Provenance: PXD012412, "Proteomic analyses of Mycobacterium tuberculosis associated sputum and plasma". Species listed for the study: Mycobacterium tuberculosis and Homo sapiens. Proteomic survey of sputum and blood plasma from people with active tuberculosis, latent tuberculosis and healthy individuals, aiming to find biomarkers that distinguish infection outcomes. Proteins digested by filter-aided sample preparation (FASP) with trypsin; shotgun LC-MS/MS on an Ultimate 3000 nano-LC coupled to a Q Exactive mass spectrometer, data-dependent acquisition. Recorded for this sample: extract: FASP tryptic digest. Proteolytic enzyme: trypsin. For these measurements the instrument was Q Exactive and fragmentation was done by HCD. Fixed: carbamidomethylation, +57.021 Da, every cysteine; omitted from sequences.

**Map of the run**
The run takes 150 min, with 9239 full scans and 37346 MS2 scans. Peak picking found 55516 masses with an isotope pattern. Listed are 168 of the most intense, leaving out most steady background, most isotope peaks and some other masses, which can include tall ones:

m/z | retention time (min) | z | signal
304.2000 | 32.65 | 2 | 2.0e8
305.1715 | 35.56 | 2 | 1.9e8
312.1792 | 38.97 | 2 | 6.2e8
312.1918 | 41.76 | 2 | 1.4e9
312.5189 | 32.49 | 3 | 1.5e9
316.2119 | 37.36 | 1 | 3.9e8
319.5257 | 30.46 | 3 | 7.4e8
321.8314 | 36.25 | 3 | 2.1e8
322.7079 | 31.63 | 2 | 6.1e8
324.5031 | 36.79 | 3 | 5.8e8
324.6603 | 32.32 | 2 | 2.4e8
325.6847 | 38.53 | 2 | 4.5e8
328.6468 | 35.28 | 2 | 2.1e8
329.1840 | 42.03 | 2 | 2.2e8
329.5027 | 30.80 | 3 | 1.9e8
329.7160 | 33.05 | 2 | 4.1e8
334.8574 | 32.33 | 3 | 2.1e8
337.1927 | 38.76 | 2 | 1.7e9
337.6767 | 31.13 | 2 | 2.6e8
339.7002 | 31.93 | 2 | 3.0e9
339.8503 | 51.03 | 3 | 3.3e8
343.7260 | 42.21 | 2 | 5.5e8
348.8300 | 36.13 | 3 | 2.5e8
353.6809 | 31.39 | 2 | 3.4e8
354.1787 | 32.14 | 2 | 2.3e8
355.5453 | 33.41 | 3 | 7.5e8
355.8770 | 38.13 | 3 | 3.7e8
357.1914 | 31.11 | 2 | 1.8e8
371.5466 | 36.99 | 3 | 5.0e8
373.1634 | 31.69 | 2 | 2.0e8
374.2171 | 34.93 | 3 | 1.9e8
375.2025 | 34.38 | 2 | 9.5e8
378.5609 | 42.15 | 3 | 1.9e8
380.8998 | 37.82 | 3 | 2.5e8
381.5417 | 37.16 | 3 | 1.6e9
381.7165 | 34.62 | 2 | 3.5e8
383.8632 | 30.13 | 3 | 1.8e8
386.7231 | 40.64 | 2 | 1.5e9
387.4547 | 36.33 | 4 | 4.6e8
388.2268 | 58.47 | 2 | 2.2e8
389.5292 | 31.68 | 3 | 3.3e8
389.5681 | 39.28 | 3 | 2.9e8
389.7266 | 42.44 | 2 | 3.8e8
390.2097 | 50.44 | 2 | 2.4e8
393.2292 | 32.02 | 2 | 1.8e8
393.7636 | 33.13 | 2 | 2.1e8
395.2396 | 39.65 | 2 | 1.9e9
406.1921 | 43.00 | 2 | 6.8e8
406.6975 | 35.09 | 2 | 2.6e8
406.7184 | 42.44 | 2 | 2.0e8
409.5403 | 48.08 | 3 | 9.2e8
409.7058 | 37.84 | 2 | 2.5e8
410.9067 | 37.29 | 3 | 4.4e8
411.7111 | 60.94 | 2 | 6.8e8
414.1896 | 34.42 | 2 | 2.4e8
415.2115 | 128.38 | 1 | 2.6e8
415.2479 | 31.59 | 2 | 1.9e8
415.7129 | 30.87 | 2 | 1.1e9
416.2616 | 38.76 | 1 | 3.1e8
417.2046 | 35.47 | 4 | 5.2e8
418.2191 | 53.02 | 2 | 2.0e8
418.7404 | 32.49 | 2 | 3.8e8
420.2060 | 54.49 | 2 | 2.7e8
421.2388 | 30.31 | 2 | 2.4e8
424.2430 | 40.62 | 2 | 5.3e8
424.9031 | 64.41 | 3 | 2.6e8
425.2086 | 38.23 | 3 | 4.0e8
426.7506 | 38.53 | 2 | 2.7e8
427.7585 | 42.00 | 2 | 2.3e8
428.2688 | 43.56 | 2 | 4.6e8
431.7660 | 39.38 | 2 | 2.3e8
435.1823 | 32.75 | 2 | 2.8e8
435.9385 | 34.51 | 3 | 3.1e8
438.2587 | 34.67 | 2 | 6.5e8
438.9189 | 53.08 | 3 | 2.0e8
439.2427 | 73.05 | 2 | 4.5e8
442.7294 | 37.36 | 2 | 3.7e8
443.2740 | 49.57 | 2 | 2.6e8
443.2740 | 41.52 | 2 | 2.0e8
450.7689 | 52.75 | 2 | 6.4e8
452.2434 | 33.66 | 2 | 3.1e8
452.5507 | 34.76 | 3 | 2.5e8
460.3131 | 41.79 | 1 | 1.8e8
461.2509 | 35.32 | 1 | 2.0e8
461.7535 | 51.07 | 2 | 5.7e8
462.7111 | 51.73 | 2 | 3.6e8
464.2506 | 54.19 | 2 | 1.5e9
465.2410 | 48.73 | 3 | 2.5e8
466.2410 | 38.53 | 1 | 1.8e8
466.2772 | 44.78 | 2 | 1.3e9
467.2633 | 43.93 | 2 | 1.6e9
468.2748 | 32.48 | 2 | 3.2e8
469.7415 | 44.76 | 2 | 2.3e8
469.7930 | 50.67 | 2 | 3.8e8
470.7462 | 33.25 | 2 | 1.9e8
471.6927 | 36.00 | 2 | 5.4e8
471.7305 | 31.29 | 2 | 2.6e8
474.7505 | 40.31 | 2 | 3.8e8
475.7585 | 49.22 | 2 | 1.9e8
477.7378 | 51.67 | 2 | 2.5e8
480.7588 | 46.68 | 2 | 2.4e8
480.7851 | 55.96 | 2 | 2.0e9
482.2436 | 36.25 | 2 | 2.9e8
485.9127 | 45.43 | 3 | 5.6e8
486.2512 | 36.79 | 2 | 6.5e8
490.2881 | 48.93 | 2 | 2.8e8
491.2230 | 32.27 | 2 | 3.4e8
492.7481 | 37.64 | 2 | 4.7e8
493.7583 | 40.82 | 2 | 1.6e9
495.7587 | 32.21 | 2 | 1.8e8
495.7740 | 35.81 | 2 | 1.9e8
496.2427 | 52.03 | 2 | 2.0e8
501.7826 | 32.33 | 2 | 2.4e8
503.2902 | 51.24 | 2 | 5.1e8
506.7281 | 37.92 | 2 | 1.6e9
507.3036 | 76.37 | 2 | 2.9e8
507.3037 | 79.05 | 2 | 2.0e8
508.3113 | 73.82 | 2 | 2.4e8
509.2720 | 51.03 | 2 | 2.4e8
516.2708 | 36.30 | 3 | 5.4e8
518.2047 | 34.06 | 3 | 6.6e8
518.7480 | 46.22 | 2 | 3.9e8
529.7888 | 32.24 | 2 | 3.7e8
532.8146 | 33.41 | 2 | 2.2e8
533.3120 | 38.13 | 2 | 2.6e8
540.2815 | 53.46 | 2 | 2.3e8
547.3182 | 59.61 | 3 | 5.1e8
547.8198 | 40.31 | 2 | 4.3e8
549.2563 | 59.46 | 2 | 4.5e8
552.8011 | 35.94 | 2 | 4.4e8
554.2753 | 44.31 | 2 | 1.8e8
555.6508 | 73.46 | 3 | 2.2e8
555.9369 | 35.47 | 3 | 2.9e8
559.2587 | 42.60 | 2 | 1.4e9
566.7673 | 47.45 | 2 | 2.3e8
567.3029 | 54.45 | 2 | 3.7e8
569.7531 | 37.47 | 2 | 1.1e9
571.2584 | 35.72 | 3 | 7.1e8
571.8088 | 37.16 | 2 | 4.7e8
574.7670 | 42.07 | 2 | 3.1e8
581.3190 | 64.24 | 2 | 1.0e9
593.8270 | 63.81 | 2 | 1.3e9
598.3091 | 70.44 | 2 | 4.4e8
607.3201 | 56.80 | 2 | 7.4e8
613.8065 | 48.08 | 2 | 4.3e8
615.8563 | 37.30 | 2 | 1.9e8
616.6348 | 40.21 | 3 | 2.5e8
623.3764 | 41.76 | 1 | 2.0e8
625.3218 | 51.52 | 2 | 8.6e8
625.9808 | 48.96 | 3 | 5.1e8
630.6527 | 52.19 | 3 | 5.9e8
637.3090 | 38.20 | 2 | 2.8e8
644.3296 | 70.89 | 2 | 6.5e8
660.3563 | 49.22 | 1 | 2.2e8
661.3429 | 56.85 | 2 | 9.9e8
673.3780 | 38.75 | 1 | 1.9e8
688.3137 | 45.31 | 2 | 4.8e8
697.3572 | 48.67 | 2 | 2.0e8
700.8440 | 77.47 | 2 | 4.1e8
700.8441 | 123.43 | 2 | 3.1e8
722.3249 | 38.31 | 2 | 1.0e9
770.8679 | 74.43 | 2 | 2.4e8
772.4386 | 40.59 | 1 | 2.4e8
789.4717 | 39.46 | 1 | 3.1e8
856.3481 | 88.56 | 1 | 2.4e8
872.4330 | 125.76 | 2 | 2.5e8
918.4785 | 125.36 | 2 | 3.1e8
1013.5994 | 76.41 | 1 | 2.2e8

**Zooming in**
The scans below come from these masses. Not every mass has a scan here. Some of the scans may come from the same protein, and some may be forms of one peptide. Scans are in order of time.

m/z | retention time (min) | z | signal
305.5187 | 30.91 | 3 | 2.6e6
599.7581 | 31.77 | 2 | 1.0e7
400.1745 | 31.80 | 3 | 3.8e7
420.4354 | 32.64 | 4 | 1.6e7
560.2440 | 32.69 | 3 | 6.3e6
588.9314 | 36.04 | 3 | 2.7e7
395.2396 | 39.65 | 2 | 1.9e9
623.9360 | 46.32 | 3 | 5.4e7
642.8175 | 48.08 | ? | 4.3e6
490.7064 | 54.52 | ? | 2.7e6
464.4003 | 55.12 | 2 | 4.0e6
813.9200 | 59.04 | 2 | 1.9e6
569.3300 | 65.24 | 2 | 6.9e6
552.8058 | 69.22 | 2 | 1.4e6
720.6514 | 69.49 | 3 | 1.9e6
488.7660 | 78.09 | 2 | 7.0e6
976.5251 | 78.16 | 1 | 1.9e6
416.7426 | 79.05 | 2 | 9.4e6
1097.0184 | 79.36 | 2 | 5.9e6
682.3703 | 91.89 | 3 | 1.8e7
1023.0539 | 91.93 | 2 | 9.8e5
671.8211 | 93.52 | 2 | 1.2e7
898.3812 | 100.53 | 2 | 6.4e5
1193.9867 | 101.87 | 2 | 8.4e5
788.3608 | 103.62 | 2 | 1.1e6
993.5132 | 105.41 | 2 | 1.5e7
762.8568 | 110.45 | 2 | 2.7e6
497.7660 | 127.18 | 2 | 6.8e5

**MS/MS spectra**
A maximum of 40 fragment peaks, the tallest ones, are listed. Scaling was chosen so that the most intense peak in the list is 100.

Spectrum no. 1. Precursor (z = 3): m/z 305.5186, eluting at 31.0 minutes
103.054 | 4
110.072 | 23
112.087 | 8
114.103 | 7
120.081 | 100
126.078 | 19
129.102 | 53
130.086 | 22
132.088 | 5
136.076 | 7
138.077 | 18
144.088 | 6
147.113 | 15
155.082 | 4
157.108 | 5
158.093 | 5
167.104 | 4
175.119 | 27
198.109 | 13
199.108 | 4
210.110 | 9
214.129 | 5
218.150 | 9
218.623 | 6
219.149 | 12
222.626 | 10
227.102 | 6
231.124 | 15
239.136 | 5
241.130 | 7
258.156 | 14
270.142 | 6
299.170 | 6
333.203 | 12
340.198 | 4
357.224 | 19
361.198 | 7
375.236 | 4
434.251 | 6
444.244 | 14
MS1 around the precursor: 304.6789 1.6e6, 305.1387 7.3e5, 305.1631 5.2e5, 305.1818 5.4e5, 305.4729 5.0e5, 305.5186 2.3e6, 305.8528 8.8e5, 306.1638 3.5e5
Peak assignments:
  175.119 y1 +R
  375.236 y3 +SL
  129.102 b2 2+ +KK
  157.108 y1-H2O
  158.093 y1-NH3
  357.224 y3-H2O
  112.087 imm(R-NH3)
Best hit: KKPGESLR (less likely)
Source protein: Immunoglobulin heavy variable 5-10-1 (IGHV5-10-1, A0A0J9YXX1), if the peptide is right

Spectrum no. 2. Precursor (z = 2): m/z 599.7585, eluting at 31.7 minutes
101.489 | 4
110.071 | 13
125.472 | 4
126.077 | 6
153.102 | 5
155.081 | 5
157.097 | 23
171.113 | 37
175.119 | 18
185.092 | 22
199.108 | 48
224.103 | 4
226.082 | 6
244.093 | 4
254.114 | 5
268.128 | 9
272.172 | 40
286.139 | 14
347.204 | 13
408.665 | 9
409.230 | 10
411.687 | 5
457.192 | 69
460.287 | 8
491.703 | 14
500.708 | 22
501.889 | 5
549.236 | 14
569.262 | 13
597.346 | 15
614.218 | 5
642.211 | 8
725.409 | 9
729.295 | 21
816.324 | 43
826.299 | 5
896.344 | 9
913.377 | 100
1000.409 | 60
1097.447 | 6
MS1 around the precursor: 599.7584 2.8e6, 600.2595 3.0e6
Peak assignments:
  175.119 y1 +R
  272.172 y2 +P
  409.230 y3 +H
  569.262 y4 +C
  729.295 y5 +C
  816.324 y6 +S
  408.665 y6 2+
  913.377 y7 +P
  457.192 y7 2+
  1000.409 y8 +S
  500.708 y8 2+
  549.236 y9 2+ +P
  199.108 b2 +TP
  286.139 b3 +S
  896.344 y7-NH3
  491.703 y8-H2O 2+
  268.128 b3-H2O
  171.113 a2
  157.097 int. PS-CO
  185.092 int. PS
  642.211 int. PSCCH
  110.071 imm(H)
Best hit: TPSPSCCHPR (almost certain)
Source protein: Immunoglobulin heavy constant alpha 1 (IGHA1, P01876)

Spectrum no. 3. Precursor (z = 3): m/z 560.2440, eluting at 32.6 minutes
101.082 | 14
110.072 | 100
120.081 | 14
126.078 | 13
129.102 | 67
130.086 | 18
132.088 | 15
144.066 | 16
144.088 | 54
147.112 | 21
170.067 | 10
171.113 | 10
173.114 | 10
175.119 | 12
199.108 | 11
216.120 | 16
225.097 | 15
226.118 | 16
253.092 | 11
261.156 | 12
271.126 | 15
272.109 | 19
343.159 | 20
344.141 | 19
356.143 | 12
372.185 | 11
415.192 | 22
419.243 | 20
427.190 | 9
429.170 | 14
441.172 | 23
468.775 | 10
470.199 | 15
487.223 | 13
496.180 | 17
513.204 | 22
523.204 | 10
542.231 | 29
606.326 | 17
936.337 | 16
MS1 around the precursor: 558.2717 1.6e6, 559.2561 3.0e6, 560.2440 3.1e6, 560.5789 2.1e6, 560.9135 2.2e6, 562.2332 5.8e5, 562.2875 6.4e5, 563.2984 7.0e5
Peak assignments:
  147.112 y1 +K
  261.156 y2 +N
  606.326 y5 +PTF
  441.172 b4
  936.337 b8
  129.102 y1-H2O
  130.086 y1-NH3
  496.180 int. HDQD
  110.072 imm(H)
  120.081 imm(F)
Best hit: DTSHHDQDHPTFNK (highly likely)
Source protein: Alpha-1-antitrypsin (SERPINA1, P01009)

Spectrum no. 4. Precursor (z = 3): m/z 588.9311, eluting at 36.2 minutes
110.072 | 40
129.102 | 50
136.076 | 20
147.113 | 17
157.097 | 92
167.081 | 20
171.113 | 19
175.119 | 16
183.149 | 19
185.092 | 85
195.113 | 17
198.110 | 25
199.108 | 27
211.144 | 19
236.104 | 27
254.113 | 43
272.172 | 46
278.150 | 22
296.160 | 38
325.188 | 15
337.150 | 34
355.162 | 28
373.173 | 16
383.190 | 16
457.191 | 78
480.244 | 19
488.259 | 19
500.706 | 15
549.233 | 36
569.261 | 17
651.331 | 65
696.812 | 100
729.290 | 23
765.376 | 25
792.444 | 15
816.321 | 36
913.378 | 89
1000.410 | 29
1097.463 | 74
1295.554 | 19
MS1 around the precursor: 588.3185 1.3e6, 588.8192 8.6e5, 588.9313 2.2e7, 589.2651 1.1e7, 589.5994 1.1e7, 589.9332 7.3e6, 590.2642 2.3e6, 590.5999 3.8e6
Relative to scan 2, the neutral mass is about 566.27 Da heavier. Shared peaks include scan 2's y4, y5, y6, y7, y7 2+, y8, y8 2+ and y9 2+. Moved by the same mass: scan 2's b2 to 765.376 (b8 here).
Peak assignments:
  175.119 y1 +R
  272.172 y2 +P
  569.261 y4 +CH
  729.290 y5 +C
  816.321 y6 +S
  913.378 y7 +P
  457.191 y7 2+
  1000.410 y8 +S
  500.706 y8 2+
  1097.463 y9 +P
  549.233 y9 2+
  1295.554 y11 +PT
  696.812 y12 2+ +P
  185.092 b2 +SP
  373.173 b4 +ST
  765.376 b8
  167.081 b2-H2O
  254.113 b3-H2O
  355.162 b4-H2O
  157.097 a2
  171.113 int. TP-CO
  195.113 int. PP
  199.108 int. TP
  278.150 int. TPP-H2O
  296.160 int. TPP
  383.190 int. PSTP
  480.244 int. PSTPP
  110.072 imm(H)
Best hit: SPSTPPTPSPSCCHPR (almost certain)
Source protein: Immunoglobulin heavy constant alpha 1 (IGHA1, P01876)

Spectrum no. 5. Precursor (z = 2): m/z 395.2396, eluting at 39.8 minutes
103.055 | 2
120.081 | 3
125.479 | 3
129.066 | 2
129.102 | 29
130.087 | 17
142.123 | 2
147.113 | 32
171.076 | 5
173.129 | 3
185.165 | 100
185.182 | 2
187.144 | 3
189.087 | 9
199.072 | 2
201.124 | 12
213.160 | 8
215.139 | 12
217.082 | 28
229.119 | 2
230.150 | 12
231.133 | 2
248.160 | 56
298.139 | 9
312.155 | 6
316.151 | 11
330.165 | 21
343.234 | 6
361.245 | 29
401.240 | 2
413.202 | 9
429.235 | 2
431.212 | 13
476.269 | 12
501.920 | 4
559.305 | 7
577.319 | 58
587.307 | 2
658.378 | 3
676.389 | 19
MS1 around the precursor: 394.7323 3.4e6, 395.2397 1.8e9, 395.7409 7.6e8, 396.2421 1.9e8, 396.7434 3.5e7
Peak assignments:
  147.113 y1 +K
  248.160 y2 +T
  361.245 y3 +L
  476.269 y4 +D
  577.319 y5 +T
  676.389 y6 +V
  213.160 b2 +LV
  429.235 b4 +TD
  129.102 y1-H2O
  130.087 y1-NH3
  230.150 y2-H2O
  231.133 y2-NH3
  343.234 y3-H2O
  559.305 y5-H2O
  658.378 y6-H2O
  185.165 a2
  401.240 a4
  173.129 int. VT-CO
  187.144 int. LT-CO
  189.087 int. TD-CO
  199.072 int. TD-H2O
  201.124 int. VT
  215.139 int. LT
  217.082 int. TD
  229.119 int. DL
  298.139 int. VTD-H2O
  312.155 int. TDL-H2O
  316.151 int. VTD
  330.165 int. TDL
  431.212 int. TDLT
Best hit: LVTDLTK (almost certain)
Source protein: Albumin (ALB, P02768)

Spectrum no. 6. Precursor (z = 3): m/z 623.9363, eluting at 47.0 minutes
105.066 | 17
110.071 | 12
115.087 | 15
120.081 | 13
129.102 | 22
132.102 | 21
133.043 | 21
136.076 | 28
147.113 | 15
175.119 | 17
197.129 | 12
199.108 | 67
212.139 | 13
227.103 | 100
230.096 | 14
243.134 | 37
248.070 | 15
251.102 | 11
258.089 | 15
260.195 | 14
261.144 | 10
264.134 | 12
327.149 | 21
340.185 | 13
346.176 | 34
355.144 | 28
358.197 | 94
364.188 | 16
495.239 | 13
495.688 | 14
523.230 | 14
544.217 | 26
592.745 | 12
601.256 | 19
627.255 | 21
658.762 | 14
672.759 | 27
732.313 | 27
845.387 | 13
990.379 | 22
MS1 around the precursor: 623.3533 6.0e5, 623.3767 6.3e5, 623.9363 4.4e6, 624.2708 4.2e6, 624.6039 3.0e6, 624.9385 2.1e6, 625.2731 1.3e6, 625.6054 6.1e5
Peak assignments:
  132.102 y1 +L
  261.144 y2 +E
  358.197 y3 +P
  248.070 b2 +SC
  990.379 b8
  495.688 b8 2+
  544.217 b9 2+ +P
  592.745 b10 2+ +P
  672.759 b11 2+ +C
  243.134 y2-H2O
  340.185 y3-H2O
  355.144 int. CPP
  523.230 int. PPCPA
  110.071 imm(H)
  133.043 imm(C(cam))
Best hit: SCDKTHTCPPCPAPEL (almost certain)
Source protein: Immunoglobulin gamma-1 heavy chain (P0DOX5) (or a close relative)

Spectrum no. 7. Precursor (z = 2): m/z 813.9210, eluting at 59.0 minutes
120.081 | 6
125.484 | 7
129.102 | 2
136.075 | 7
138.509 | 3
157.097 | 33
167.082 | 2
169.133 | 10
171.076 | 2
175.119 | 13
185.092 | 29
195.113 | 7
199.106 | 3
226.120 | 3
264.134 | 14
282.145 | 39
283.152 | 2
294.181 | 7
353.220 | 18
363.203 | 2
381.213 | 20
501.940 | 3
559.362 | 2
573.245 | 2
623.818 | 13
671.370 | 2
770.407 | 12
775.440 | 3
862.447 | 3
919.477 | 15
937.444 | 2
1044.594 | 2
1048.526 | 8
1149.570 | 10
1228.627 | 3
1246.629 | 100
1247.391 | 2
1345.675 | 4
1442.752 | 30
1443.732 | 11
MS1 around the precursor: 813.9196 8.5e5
Peak assignments:
  175.119 y1 +R
  559.362 y5
  775.440 y7 +ES
  919.477 y9 +GS
  1048.526 y10 +E
  1149.570 y11 +T
  1246.629 y12 +P
  623.818 y12 2+
  1345.675 y13 +V
  1442.752 y14 +P
  770.407 y15 2+ +P
  185.092 b2 +SP
  282.145 b3 +P
  381.213 b4 +V
  1228.627 y12-H2O
  167.082 b2-H2O
  264.134 b3-H2O
  363.203 b4-H2O
  157.097 a2
  353.220 a4
  195.113 int. PP
  199.106 int. PT
  294.181 int. PPV
Best hit: SPPVPTEGSESSLALR (almost certain)
Source protein: Scavenger receptor cysteine-rich domain-containing protein DMBT1 (DMBT1, Q9UGM3)

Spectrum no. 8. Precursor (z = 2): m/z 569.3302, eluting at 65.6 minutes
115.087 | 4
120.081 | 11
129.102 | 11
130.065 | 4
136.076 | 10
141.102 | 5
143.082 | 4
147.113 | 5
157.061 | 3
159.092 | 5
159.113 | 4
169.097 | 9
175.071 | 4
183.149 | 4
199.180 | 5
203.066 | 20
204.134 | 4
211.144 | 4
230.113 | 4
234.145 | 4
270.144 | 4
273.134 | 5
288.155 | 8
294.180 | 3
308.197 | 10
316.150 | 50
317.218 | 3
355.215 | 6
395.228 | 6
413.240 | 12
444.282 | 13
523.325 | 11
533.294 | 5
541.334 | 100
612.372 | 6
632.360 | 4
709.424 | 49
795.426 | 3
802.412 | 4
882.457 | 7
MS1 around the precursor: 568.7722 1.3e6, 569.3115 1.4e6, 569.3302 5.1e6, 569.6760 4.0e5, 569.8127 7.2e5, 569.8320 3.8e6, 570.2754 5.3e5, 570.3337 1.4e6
Peak assignments:
  147.113 y1 +K
  234.145 y2 +S
  444.282 y4 +PL
  541.334 y5 +P
  612.372 y6 +A
  709.424 y7 +P
  355.215 y7 2+
  203.066 b2 +SD
  316.150 b3 +L
  129.102 y1-H2O
  523.325 y5-H2O
  175.071 a2
  288.155 a3
  141.102 int. PA-CO
  169.097 int. PA
  183.149 int. IP-CO
  211.144 int. IP
  308.197 int. PPL
  395.228 int. PPLS
Best hit: SDLIPAPPLSK (almost certain)
Source protein: Neutrophil gelatinase-associated lipocalin (LCN2, P80188)

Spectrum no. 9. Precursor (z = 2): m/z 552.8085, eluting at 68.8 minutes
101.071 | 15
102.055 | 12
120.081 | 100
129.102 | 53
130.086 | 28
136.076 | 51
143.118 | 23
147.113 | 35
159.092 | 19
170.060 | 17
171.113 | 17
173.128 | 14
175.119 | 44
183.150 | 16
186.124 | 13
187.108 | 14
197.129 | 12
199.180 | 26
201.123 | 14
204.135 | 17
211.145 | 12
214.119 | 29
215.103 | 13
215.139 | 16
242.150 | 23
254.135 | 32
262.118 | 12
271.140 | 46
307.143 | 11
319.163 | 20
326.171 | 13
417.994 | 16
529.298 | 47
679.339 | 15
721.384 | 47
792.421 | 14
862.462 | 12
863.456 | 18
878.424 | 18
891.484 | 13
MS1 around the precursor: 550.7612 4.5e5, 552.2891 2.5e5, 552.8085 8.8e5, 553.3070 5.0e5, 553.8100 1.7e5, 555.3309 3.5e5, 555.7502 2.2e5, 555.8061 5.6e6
Peak assignments:
  147.113 y1 +K
  529.298 y5
  211.145 b2 +PL
  129.102 y1-H2O
  130.086 y1-NH3
  183.150 a2
  120.081 imm(F)
Best hit: PLFAFPDAVK (less likely) or QIAQAAFN[Deamidated]LK (less likely) or QIAQ[Deamidated]AAFNLK (less likely)

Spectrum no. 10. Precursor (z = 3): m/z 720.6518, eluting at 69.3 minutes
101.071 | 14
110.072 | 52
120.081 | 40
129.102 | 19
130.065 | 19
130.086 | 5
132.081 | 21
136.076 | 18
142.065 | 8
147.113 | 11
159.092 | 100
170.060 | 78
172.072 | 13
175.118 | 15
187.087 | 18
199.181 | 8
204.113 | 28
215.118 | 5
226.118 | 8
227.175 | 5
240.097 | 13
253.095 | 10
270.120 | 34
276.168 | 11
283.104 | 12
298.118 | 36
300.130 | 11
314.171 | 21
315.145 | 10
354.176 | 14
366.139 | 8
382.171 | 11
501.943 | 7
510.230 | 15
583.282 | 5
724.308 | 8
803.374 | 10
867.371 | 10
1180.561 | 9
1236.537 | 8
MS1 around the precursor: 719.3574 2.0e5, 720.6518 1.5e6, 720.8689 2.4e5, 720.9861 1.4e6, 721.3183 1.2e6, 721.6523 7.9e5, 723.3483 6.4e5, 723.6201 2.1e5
Peak assignments:
  270.120 y2 +HN
  583.282 y5 +EAL
  867.371 y7 +M[Oxidation]H
  724.308 y12 2+
  315.145 b2 +WQ
  253.095 y2-NH3
  803.374 y7-CH4SO
  1236.537 y11-CH4SO
  298.118 b2-NH3
  172.072 int. GN
  300.130 int. QGN
  314.171 int. EAL
  101.071 imm(Q)
  110.072 imm(H)
  120.081 imm(F)
  159.092 imm(W)
Best hit: WQQGNVFSCSVM[Oxidation]HEALHN (highly likely)
Source protein: Immunoglobulin gamma-1 heavy chain (P0DOX5) (or a close relative)

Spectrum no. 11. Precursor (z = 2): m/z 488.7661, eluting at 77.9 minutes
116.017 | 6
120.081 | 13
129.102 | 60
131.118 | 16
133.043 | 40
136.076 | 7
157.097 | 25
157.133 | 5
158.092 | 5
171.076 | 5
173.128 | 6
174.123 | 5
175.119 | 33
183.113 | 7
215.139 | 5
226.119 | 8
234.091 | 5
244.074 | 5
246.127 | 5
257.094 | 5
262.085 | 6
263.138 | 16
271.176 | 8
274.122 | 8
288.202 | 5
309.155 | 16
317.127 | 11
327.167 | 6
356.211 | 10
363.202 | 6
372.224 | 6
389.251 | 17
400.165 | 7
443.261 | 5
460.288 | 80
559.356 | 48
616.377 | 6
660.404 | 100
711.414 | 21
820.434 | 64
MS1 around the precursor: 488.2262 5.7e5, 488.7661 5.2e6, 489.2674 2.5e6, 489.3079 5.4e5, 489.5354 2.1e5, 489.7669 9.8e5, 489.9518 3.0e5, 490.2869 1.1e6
Peak assignments:
  175.119 y1 +R
  288.202 y2 +L
  389.251 y3 +T
  460.288 y4 +A
  559.356 y5 +V
  660.404 y6 +T
  820.434 y7 +C
  157.097 b1 +[Carbamyl]-L
  317.127 b2 +C
  158.092 y1-NH3
  271.176 y2-NH3
  372.224 y3-NH3
  443.261 y4-NH3
  400.165 b3-H2O
  129.102 a1
  215.139 int. TL
  234.091 int. CT-CO
  244.074 int. CT-H2O
  262.085 int. CT
  133.043 imm(C(cam))
Best hit: [Carbamyl]-LCTVATLR (highly likely)
Source protein: Albumin (ALB, P02768)

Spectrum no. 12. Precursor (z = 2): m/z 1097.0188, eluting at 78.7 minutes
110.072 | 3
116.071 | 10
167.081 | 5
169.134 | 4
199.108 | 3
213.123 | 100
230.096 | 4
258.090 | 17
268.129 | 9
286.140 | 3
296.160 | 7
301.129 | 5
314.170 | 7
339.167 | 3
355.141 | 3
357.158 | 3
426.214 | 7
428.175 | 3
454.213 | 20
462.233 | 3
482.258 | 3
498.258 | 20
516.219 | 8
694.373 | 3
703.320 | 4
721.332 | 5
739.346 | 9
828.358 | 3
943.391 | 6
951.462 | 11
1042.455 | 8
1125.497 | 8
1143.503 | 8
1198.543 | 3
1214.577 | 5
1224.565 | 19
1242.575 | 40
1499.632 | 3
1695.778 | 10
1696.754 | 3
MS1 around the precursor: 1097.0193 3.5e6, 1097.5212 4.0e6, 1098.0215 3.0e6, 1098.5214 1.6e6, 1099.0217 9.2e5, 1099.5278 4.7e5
Peak assignments:
  116.071 y1 +P
  213.123 y2 +P
  314.170 y3 +T
  498.258 y5 +PS
  694.373 y7 +PV
  951.462 y9 +PC
  301.129 b2 +HY
  516.219 b4 +TN
  828.358 b7 +PSQ
  943.391 b8 +D
  1042.455 b9 +V
  1143.503 b10 +T
  1242.575 b11 +V
  1695.778 b15
  296.160 y3-H2O
  1125.497 b10-H2O
  1224.565 b11-H2O
  1214.577 a11
  199.108 int. TP
  230.096 int. PC-CO
  258.090 int. PC
  268.129 int. PST-H2O
  286.140 int. PST
  355.141 int. PCP
  357.158 int. VPC
  428.175 int. PSQD
  454.213 int. VPCP
  482.258 int. PVPST
  110.072 imm(H)
Best hit: HYTNPSQDVTVPCPVPSTPP (almost certain)
Source protein: Immunoglobulin heavy constant alpha 1 (IGHA1, P01876)

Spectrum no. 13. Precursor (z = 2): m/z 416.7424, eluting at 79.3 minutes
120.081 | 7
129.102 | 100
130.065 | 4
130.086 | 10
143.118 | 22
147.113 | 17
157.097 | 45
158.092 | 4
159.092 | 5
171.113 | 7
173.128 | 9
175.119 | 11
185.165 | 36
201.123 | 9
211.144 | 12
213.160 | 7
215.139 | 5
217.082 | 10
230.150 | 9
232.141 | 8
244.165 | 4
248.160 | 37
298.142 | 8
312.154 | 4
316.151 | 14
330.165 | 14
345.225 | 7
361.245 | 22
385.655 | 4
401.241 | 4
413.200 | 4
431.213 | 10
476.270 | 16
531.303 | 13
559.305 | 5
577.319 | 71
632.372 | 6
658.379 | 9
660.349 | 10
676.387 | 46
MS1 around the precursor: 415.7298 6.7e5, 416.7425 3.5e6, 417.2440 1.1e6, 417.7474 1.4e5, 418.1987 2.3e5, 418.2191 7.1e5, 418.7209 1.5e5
Compared with scan 5, this peptide measures about 43.01 Da heavier. The peaks in common include scan 5's y1, y2, y3, y4, y5 and y6.
Peak assignments:
  147.113 y1 +K
  248.160 y2 +T
  361.245 y3 +L
  476.270 y4 +D
  577.319 y5 +T
  676.387 y6 +V
  157.097 b1 +[Carbamyl]-L
  130.086 y1-NH3
  230.150 y2-H2O
  559.305 y5-H2O
  658.379 y6-H2O
  129.102 a1
  173.128 int. VT-CO
  201.123 int. VT
  215.139 int. LT
  217.082 int. TD
  298.142 int. VTD-H2O
  312.154 int. TDL-H2O
  316.151 int. VTD
  330.165 int. TDL
  431.213 int. TDLT
Best hit: [Carbamyl]-LVTDLTK (highly likely)
Source protein: Albumin (ALB, P02768)

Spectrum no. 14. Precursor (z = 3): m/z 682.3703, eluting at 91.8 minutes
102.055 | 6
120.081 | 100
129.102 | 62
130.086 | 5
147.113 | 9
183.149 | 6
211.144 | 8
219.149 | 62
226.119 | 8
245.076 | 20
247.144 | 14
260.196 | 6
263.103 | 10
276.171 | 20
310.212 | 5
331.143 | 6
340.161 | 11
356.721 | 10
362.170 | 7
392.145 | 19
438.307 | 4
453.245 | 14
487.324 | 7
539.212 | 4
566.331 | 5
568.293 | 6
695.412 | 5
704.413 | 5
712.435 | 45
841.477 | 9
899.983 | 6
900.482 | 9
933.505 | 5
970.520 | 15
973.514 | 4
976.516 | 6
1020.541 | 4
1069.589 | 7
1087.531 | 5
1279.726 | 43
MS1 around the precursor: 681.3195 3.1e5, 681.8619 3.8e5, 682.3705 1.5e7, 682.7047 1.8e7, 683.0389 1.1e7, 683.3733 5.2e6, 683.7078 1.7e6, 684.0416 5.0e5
Peak assignments:
  147.113 y1 +K
  260.196 y2 +I
  487.324 y4 +NL
  712.435 y6 +PQ
  356.721 y6 2+
  841.477 y7 +E
  970.520 y8 +E
  1069.589 y9 +V
  1279.726 y11 +PL
  704.413 y12 2+ +K
  899.983 y15 2+ +DEF
  973.514 y16 2+ +F
  247.144 b2 +VF
  362.170 b3 +D
  976.516 b8
  129.102 y1-H2O
  130.086 y1-NH3
  695.412 y6-NH3
  219.149 a2
  183.149 int. PL-CO
  211.144 int. PL
  226.119 int. PQ
  245.076 int. DE
  263.103 int. FD
  276.171 int. FK
  310.212 int. PLV
  340.161 int. PQN
  392.145 int. FDE
  438.307 int. KPLV
  453.245 int. PQNL
  539.212 int. FDEF
  566.331 int. PQNLI
  102.055 imm(E)
  120.081 imm(F)
  900.482 y15 2+ 13C
Best hit: VFDEFKPLVEEPQNLIK (almost certain)
Source protein: Albumin (ALB, P02768)

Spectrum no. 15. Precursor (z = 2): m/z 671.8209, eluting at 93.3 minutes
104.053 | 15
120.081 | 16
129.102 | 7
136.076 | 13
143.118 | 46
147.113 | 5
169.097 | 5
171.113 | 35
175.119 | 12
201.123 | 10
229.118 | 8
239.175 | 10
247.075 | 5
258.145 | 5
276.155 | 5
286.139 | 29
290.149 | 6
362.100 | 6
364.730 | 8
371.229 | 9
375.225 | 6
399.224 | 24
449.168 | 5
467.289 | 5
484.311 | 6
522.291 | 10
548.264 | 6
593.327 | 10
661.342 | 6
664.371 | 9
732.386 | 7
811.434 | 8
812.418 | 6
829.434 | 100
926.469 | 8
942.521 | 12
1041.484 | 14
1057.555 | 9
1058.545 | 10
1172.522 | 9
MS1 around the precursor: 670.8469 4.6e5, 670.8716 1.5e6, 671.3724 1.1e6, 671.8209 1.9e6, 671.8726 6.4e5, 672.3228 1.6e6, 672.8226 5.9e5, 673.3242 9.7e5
Peak assignments:
  147.113 y1 +K
  276.155 y2 +E
  375.225 y3 +V
  522.291 y4 +F
  593.327 y5 +A
  664.371 y6 +A
  811.434 y7 +F
  926.469 y8 +D
  1041.484 y9 +D
  1172.522 y10 +M
  171.113 b2 +AV
  129.102 y1-H2O
  258.145 y2-H2O
  143.118 a2
  290.149 int. FAA
  362.100 int. MDD
  449.168 int. DDFA
  104.053 imm(M)
  120.081 imm(F)
Best hit: AVMDDFAAFVEK (almost certain)
Source protein: Albumin (ALB, P02768)
Looks chimeric with: IGLDLPALNMQR [z=2] - y1 175.119, b4 399.224, y4 548.264, y5 661.342, y6 732.386, y7 829.434, y8 942.521

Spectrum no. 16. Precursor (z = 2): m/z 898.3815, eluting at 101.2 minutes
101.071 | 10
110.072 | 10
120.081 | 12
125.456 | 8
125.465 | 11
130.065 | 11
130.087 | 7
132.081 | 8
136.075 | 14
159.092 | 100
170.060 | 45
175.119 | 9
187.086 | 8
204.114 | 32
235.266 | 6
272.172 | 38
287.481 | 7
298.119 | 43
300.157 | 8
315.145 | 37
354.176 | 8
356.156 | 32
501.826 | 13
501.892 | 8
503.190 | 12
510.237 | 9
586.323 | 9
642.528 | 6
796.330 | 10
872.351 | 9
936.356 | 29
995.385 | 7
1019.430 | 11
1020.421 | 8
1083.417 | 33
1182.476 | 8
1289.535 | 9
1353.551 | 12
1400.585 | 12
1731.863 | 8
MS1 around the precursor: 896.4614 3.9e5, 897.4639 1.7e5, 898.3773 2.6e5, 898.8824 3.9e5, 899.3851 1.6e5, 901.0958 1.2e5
Peak assignments:
  356.156 y3 +HEA
  503.190 y4 +M[Oxidation]
  936.356 y8
  1083.417 y9 +F
  1182.476 y10 +V
  1353.551 y12 +GN
  315.145 b2 +WQ
  872.351 y8-CH4SO
  796.330 y14-H2O 2+
  298.119 b2-NH3
  101.071 imm(Q)
  110.072 imm(H)
  120.081 imm(F)
  159.092 imm(W)
Best hit: WQQGNVFSCSVM[Oxidation]HEA (almost certain)
Source protein: Immunoglobulin gamma-1 heavy chain (P0DOX5) (or a close relative)

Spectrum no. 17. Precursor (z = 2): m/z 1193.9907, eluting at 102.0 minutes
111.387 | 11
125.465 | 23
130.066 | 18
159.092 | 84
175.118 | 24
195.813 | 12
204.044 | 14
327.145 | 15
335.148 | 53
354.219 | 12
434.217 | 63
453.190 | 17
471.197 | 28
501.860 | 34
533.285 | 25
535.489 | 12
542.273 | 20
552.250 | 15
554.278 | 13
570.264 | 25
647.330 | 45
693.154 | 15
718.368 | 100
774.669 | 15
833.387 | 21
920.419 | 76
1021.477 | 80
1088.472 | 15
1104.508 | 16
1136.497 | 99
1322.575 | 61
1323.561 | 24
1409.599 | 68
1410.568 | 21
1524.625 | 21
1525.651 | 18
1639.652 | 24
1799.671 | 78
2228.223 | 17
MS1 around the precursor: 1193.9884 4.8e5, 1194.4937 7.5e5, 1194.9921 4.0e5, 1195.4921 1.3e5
Peak assignments:
  175.118 y1 +R
  335.148 y2 +C
  434.217 y3 +V
  533.285 y4 +V
  647.330 y5 +N
  718.368 y6 +A
  833.387 y7 +D
  920.419 y8 +S
  1021.477 y9 +T
  1136.497 y10 +D
  1322.575 y11 +W
  1409.599 y12 +S
  1524.625 y13 +D
  1639.652 y14 +D
  1799.671 y15 +C
  471.197 b5-H2O
  570.264 b6-H2O
  159.092 imm(W)
Best hit: GSWGTVCDDSWDTSDANVVCR (almost certain)
Source protein: Scavenger receptor cysteine-rich domain-containing protein DMBT1 (DMBT1, Q9UGM3)

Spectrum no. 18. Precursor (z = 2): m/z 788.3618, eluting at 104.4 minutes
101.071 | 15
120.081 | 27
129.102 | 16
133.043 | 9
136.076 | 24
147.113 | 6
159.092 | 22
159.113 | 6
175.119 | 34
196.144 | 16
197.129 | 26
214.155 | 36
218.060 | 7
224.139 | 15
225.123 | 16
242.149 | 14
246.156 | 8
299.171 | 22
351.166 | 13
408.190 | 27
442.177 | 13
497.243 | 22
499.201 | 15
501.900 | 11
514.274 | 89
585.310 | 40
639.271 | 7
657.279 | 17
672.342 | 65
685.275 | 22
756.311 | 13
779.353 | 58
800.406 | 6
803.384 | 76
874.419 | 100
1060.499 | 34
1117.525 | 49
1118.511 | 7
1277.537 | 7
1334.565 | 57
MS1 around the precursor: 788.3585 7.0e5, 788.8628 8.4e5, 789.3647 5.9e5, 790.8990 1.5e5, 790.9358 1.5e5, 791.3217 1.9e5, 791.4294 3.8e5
Peak assignments:
  175.119 y1 +R
  246.156 y2 +A
  514.274 y5 +PGN
  585.310 y6 +A
  672.342 y7 +S
  803.384 y8 +M
  874.419 y9 +A
  1060.499 y10 +W
  1117.525 y11 +G
  1334.565 y13 +GC
  242.149 b2 +QL
  299.171 b3 +G
  497.243 y5-NH3
  224.139 b2-H2O
  225.123 b2-NH3
  442.177 b4-NH3
  499.201 b5-NH3
  685.275 b6-NH3
  756.311 b7-NH3
  101.071 a1
  214.155 a2
  779.353 precursor-H2O 2+
  218.060 int. GC
  133.043 imm(C(cam))
  159.092 imm(W)
Best hit: QLGCGWAMSAPGNAR (almost certain)
Source protein: Scavenger receptor cysteine-rich domain-containing protein DMBT1 (DMBT1, Q9UGM3)

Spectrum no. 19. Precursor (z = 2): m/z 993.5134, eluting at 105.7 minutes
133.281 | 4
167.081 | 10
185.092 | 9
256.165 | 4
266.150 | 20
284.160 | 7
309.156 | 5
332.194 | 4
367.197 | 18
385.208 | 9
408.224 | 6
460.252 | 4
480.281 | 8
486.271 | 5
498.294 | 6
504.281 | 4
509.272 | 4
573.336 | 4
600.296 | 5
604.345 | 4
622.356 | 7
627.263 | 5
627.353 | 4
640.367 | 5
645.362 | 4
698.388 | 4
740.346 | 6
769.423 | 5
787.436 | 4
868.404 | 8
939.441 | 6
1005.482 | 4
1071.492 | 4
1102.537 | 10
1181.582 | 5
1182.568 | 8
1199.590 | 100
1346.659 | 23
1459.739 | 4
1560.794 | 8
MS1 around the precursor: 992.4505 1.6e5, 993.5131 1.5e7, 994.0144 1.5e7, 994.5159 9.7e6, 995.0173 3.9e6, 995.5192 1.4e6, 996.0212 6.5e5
Peak assignments:
  332.194 y3 +ANK
  460.252 y4 +Q
  573.336 y5 +L
  1005.482 y9
  1102.537 y10 +P
  1199.590 y11 +P
  600.296 y11 2+
  1346.659 y12 +F
  1459.739 y13 +L
  1560.794 y14 +T
  640.367 b7
  787.436 b8 +F
  1181.582 y11-H2O
  1182.568 y11-NH3
  309.156 b4-H2O
  408.224 b5-H2O
  509.272 b6-H2O
  622.356 b7-H2O
  769.423 b8-H2O
  167.081 int. PS-H2O
  185.092 int. PS
  266.150 int. PSV-H2O
  284.160 int. PSV
  385.208 int. PSVT
  498.294 int. PSVTL
  627.263 int. PPSSEE
  645.362 int. PSVTLF
Best hit: AAPSVTLFPPSSEELQANK (almost certain)
Source protein: Immunoglobulin lambda constant 2 (IGLC2, P0DOY2) (or a close relative)

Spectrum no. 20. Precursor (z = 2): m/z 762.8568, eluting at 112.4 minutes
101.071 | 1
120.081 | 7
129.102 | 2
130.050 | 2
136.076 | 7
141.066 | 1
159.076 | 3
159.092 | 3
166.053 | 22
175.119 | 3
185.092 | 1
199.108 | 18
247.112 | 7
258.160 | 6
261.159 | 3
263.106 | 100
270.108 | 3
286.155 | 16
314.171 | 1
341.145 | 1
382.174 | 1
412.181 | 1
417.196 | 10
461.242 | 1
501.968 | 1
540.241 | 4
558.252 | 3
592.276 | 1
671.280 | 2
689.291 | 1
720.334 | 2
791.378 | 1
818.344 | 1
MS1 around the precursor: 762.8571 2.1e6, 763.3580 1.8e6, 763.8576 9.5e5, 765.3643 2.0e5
Peak assignments:
  166.053 y1 +M[Oxidation]
  263.106 y2 +P
  159.076 b2 +GT
  558.252 b7
  689.291 b8 +M
  199.108 y2-CH4SO
  141.066 b2-H2O
  270.108 b3-H2O
  341.145 b4-H2O
  412.181 b5-H2O
  540.241 b7-H2O
  671.280 b8-H2O
  818.344 b9-H2O
  261.159 int. FL
  314.171 int. LEA
  461.242 int. FLEA
  120.081 imm(F)
Best hit: GTEAAGAMFLEAIPM[Oxidation] (highly likely)
Source protein: Alpha-1-antitrypsin (SERPINA1, P01009)

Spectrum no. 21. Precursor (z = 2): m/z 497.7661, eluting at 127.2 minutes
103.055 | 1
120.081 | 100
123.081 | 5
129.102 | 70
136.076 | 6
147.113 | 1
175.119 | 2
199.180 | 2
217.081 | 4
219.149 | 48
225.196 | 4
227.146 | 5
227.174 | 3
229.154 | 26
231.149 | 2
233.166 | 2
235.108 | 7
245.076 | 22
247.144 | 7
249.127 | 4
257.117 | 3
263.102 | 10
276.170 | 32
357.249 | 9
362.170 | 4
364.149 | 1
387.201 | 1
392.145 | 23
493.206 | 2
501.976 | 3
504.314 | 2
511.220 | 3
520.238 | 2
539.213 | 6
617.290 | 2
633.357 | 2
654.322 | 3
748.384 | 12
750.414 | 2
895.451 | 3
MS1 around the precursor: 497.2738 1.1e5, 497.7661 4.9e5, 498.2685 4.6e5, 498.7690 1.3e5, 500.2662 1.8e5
Compared with scan 14, this peptide measures about 1050.57 Da lighter. Shared peaks include that scan's b2 and b3. Shifted by that mass: scan 14's y11 to 229.154 (y2 here).
Peak assignments:
  229.154 y2 +PL
  357.249 y3 +K
  504.314 y4 +F
  633.357 y5 +E
  748.384 y6 +D
  895.451 y7 +F
  247.144 b2 +VF
  362.170 b3 +D
  219.149 a2
  217.081 int. DE-CO
  235.108 int. FD-CO
  245.076 int. DE
  263.102 int. FD
  276.170 int. FK
  392.145 int. FDE
  520.238 int. DEFK
  539.213 int. FDEF
  120.081 imm(F)
Best hit: VFDEFKPL (almost certain)
Source protein: Albumin (ALB, P02768)

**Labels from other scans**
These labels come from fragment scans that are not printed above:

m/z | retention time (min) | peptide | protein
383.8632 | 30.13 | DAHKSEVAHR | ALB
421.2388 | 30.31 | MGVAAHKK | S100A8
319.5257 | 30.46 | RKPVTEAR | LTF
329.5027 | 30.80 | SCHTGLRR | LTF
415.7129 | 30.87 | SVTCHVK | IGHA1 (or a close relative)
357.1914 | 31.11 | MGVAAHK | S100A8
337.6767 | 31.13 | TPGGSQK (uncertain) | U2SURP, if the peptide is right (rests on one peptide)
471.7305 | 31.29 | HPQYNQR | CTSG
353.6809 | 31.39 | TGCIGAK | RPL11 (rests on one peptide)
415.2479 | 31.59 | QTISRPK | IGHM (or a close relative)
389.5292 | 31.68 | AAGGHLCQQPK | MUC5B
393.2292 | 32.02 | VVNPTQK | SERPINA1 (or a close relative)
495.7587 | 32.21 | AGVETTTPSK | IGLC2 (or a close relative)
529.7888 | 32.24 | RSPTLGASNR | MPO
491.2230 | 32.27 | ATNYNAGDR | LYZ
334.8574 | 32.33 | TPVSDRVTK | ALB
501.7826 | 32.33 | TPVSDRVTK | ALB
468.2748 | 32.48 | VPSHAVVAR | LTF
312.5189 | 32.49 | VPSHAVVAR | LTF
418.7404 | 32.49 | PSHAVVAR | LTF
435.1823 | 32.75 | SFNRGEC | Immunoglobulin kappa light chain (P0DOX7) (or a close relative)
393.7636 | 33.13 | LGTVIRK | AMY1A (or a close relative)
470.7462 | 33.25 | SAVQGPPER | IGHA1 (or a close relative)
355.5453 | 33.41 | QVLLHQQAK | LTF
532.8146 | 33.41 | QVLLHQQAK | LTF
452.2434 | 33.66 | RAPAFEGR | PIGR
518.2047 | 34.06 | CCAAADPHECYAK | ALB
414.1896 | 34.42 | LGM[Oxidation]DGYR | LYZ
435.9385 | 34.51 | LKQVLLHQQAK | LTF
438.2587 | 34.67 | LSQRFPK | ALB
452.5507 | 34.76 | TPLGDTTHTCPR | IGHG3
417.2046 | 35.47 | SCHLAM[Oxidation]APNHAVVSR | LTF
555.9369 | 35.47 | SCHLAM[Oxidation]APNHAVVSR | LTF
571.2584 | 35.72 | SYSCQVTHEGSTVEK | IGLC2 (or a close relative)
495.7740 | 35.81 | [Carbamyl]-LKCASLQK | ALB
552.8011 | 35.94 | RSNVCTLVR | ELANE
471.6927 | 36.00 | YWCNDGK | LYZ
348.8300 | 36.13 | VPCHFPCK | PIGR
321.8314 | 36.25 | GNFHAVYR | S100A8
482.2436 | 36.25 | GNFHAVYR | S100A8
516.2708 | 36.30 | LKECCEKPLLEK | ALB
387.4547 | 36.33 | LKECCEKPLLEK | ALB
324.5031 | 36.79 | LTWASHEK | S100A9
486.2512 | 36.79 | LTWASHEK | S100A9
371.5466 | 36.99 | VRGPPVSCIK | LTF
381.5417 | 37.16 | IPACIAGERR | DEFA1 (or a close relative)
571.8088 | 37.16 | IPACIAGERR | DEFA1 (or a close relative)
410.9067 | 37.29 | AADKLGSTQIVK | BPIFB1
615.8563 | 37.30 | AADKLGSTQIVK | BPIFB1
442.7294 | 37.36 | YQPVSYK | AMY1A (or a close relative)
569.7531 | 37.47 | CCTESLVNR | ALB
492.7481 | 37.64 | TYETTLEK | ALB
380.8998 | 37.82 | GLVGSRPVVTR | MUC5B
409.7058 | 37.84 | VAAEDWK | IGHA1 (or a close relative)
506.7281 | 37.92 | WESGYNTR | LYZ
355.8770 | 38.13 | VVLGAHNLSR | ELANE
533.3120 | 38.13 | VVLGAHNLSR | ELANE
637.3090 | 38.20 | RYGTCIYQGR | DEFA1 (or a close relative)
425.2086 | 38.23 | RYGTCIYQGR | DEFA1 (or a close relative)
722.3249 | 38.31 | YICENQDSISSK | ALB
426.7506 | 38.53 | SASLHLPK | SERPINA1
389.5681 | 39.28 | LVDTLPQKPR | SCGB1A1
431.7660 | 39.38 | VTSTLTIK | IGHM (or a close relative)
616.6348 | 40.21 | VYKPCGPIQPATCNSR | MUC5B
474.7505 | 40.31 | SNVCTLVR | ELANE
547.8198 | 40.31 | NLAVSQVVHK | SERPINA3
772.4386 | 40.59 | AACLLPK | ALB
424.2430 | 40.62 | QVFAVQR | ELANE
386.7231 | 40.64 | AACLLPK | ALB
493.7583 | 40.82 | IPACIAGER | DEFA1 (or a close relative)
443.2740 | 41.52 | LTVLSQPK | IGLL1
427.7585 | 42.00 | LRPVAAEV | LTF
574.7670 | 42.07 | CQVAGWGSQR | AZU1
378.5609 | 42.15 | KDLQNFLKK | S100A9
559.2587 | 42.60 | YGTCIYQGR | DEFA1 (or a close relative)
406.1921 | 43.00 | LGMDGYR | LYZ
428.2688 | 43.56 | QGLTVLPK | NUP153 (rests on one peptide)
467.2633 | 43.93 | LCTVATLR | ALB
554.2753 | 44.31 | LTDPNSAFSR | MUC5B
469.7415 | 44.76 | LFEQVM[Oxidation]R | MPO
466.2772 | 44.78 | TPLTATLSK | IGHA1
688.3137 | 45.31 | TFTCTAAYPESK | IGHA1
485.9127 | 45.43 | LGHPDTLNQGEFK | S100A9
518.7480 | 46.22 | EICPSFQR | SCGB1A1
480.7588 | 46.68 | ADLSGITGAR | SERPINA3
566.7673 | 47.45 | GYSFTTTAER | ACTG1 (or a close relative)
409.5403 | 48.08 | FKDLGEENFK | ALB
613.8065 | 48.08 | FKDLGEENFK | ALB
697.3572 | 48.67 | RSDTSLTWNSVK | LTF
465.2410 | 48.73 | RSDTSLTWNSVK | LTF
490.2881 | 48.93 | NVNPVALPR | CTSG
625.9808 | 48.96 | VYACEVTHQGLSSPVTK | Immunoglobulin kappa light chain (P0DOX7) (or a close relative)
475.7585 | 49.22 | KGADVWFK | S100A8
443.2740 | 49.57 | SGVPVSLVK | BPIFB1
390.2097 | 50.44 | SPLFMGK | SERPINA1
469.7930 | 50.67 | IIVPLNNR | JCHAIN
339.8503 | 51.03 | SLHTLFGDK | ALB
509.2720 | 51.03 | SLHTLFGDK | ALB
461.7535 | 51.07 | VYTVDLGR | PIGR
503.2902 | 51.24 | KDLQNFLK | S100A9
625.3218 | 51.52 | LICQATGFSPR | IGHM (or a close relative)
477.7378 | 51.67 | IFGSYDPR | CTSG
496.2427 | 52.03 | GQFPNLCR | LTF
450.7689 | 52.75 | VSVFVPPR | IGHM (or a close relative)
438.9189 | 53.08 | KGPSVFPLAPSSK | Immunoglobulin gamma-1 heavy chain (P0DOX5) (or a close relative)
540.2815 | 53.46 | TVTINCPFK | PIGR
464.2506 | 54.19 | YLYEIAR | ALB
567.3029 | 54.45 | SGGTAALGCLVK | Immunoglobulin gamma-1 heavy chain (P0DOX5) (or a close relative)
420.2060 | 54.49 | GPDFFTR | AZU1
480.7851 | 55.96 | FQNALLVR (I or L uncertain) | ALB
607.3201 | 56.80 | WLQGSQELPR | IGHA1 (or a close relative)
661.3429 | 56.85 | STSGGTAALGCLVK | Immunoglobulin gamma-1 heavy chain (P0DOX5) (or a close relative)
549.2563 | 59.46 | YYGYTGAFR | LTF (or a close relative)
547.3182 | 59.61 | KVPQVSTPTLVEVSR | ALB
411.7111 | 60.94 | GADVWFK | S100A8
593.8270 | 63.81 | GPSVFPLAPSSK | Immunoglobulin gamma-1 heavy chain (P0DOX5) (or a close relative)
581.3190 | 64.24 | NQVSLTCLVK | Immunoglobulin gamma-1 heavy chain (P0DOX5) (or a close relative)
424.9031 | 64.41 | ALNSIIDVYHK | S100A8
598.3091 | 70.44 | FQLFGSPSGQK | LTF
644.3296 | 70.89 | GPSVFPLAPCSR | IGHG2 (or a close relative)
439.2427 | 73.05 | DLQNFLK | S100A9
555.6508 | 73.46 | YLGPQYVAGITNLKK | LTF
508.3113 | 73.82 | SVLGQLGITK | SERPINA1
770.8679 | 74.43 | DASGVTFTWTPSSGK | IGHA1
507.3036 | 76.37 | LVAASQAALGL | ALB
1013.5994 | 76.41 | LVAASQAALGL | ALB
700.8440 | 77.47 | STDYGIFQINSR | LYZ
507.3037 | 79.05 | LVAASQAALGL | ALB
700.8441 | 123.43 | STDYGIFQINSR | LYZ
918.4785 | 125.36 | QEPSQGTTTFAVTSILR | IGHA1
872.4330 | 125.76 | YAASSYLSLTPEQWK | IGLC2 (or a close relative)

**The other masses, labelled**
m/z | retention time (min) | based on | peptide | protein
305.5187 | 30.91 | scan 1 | KKPGESLR (only a guess) | IGHV5-10-1, if the peptide is right
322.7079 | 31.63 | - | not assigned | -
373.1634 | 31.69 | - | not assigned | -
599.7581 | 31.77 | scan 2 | TPSPSCCHPR | IGHA1
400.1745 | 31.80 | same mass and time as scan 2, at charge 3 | TPSPSCCHPR | IGHA1
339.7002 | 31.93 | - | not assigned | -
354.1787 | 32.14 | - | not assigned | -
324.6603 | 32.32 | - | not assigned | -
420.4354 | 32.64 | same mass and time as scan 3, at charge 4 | DTSHHDQDHPTFNK | SERPINA1
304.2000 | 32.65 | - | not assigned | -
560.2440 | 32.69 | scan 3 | DTSHHDQDHPTFNK | SERPINA1
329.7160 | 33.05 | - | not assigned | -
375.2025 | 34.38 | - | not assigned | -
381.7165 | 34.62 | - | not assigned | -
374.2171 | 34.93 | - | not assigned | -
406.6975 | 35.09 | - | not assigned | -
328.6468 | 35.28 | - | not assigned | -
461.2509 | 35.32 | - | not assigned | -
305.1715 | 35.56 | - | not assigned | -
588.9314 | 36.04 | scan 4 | SPSTPPTPSPSCCHPR | IGHA1
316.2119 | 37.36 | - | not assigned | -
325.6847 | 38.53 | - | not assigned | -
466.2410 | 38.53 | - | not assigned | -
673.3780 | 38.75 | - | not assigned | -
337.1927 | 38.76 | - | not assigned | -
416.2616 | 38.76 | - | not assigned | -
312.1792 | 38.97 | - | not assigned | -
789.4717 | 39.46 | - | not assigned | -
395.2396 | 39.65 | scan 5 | LVTDLTK | ALB
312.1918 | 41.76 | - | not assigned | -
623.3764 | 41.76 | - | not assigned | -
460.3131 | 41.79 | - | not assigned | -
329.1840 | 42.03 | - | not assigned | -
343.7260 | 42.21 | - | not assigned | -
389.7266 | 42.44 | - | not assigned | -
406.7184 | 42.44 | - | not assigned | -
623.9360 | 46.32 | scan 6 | SCDKTHTCPPCPAPEL | Immunoglobulin gamma-1 heavy chain (P0DOX5) (or a close relative)
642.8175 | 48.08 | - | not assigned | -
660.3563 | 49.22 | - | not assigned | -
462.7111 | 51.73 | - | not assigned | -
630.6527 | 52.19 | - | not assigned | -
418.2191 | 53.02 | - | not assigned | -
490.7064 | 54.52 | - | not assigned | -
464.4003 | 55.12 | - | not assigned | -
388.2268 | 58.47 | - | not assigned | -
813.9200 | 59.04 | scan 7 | SPPVPTEGSESSLALR | DMBT1
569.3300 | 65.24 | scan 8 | SDLIPAPPLSK | LCN2
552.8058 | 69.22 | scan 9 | PLFAFPDAVK (only a guess) | -
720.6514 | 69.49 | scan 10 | WQQGNVFSCSVM[Oxidation]HEALHN | Immunoglobulin gamma-1 heavy chain (P0DOX5) (or a close relative)
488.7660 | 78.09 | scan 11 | [Carbamyl]-LCTVATLR | ALB
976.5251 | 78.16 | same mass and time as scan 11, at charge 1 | [Carbamyl]-LCTVATLR | ALB
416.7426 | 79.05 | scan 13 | [Carbamyl]-LVTDLTK | ALB
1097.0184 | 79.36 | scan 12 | HYTNPSQDVTVPCPVPSTPP | IGHA1
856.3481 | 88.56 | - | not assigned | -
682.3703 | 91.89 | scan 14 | VFDEFKPLVEEPQNLIK | ALB
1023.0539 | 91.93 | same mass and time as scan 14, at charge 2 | VFDEFKPLVEEPQNLIK | ALB
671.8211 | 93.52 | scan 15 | AVMDDFAAFVEK | ALB
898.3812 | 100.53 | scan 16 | WQQGNVFSCSVM[Oxidation]HEA | Immunoglobulin gamma-1 heavy chain (P0DOX5) (or a close relative)
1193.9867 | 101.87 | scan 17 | GSWGTVCDDSWDTSDANVVCR | DMBT1
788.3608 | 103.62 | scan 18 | QLGCGWAMSAPGNAR | DMBT1
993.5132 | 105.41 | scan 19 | AAPSVTLFPPSSEELQANK | IGLC2 (or a close relative)
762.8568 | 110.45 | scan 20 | GTEAAGAMFLEAIPM[Oxidation] | SERPINA1
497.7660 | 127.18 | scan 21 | VFDEFKPL | ALB
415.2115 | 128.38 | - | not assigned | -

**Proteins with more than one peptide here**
- Scans 2, 4 and 12: 3 peptides of Immunoglobulin heavy constant alpha 1 (IGHA1, P01876). These scans cover residues 89-108 and 111-126 of its 398 residues.
- Scans 3 and 20: 2 peptides of Alpha-1-antitrypsin (SERPINA1, P01009). These scans cover residues 36-49 and 368-382 of its 418 residues.
- Scans 5, 11, 13, 14, 15 and 21: 5 peptides of Albumin (ALB, P02768). These scans cover residues 98-105, 258-264, 397-413 and 570-581 of its 609 residues.
- Scans 6, 10 and 16: 3 peptides of Immunoglobulin gamma-1 heavy chain (P0DOX5). These scans cover residues 221-236 and 419-436 of its 449 residues. Each could also come from a close relative.
- Scans 7, 17 and 18: 3 peptides of Scavenger receptor cysteine-rich domain-containing protein DMBT1 (DMBT1, Q9UGM3). These scans cover residues 220-235, 382-402 and 1033-1047 of its 2413 residues.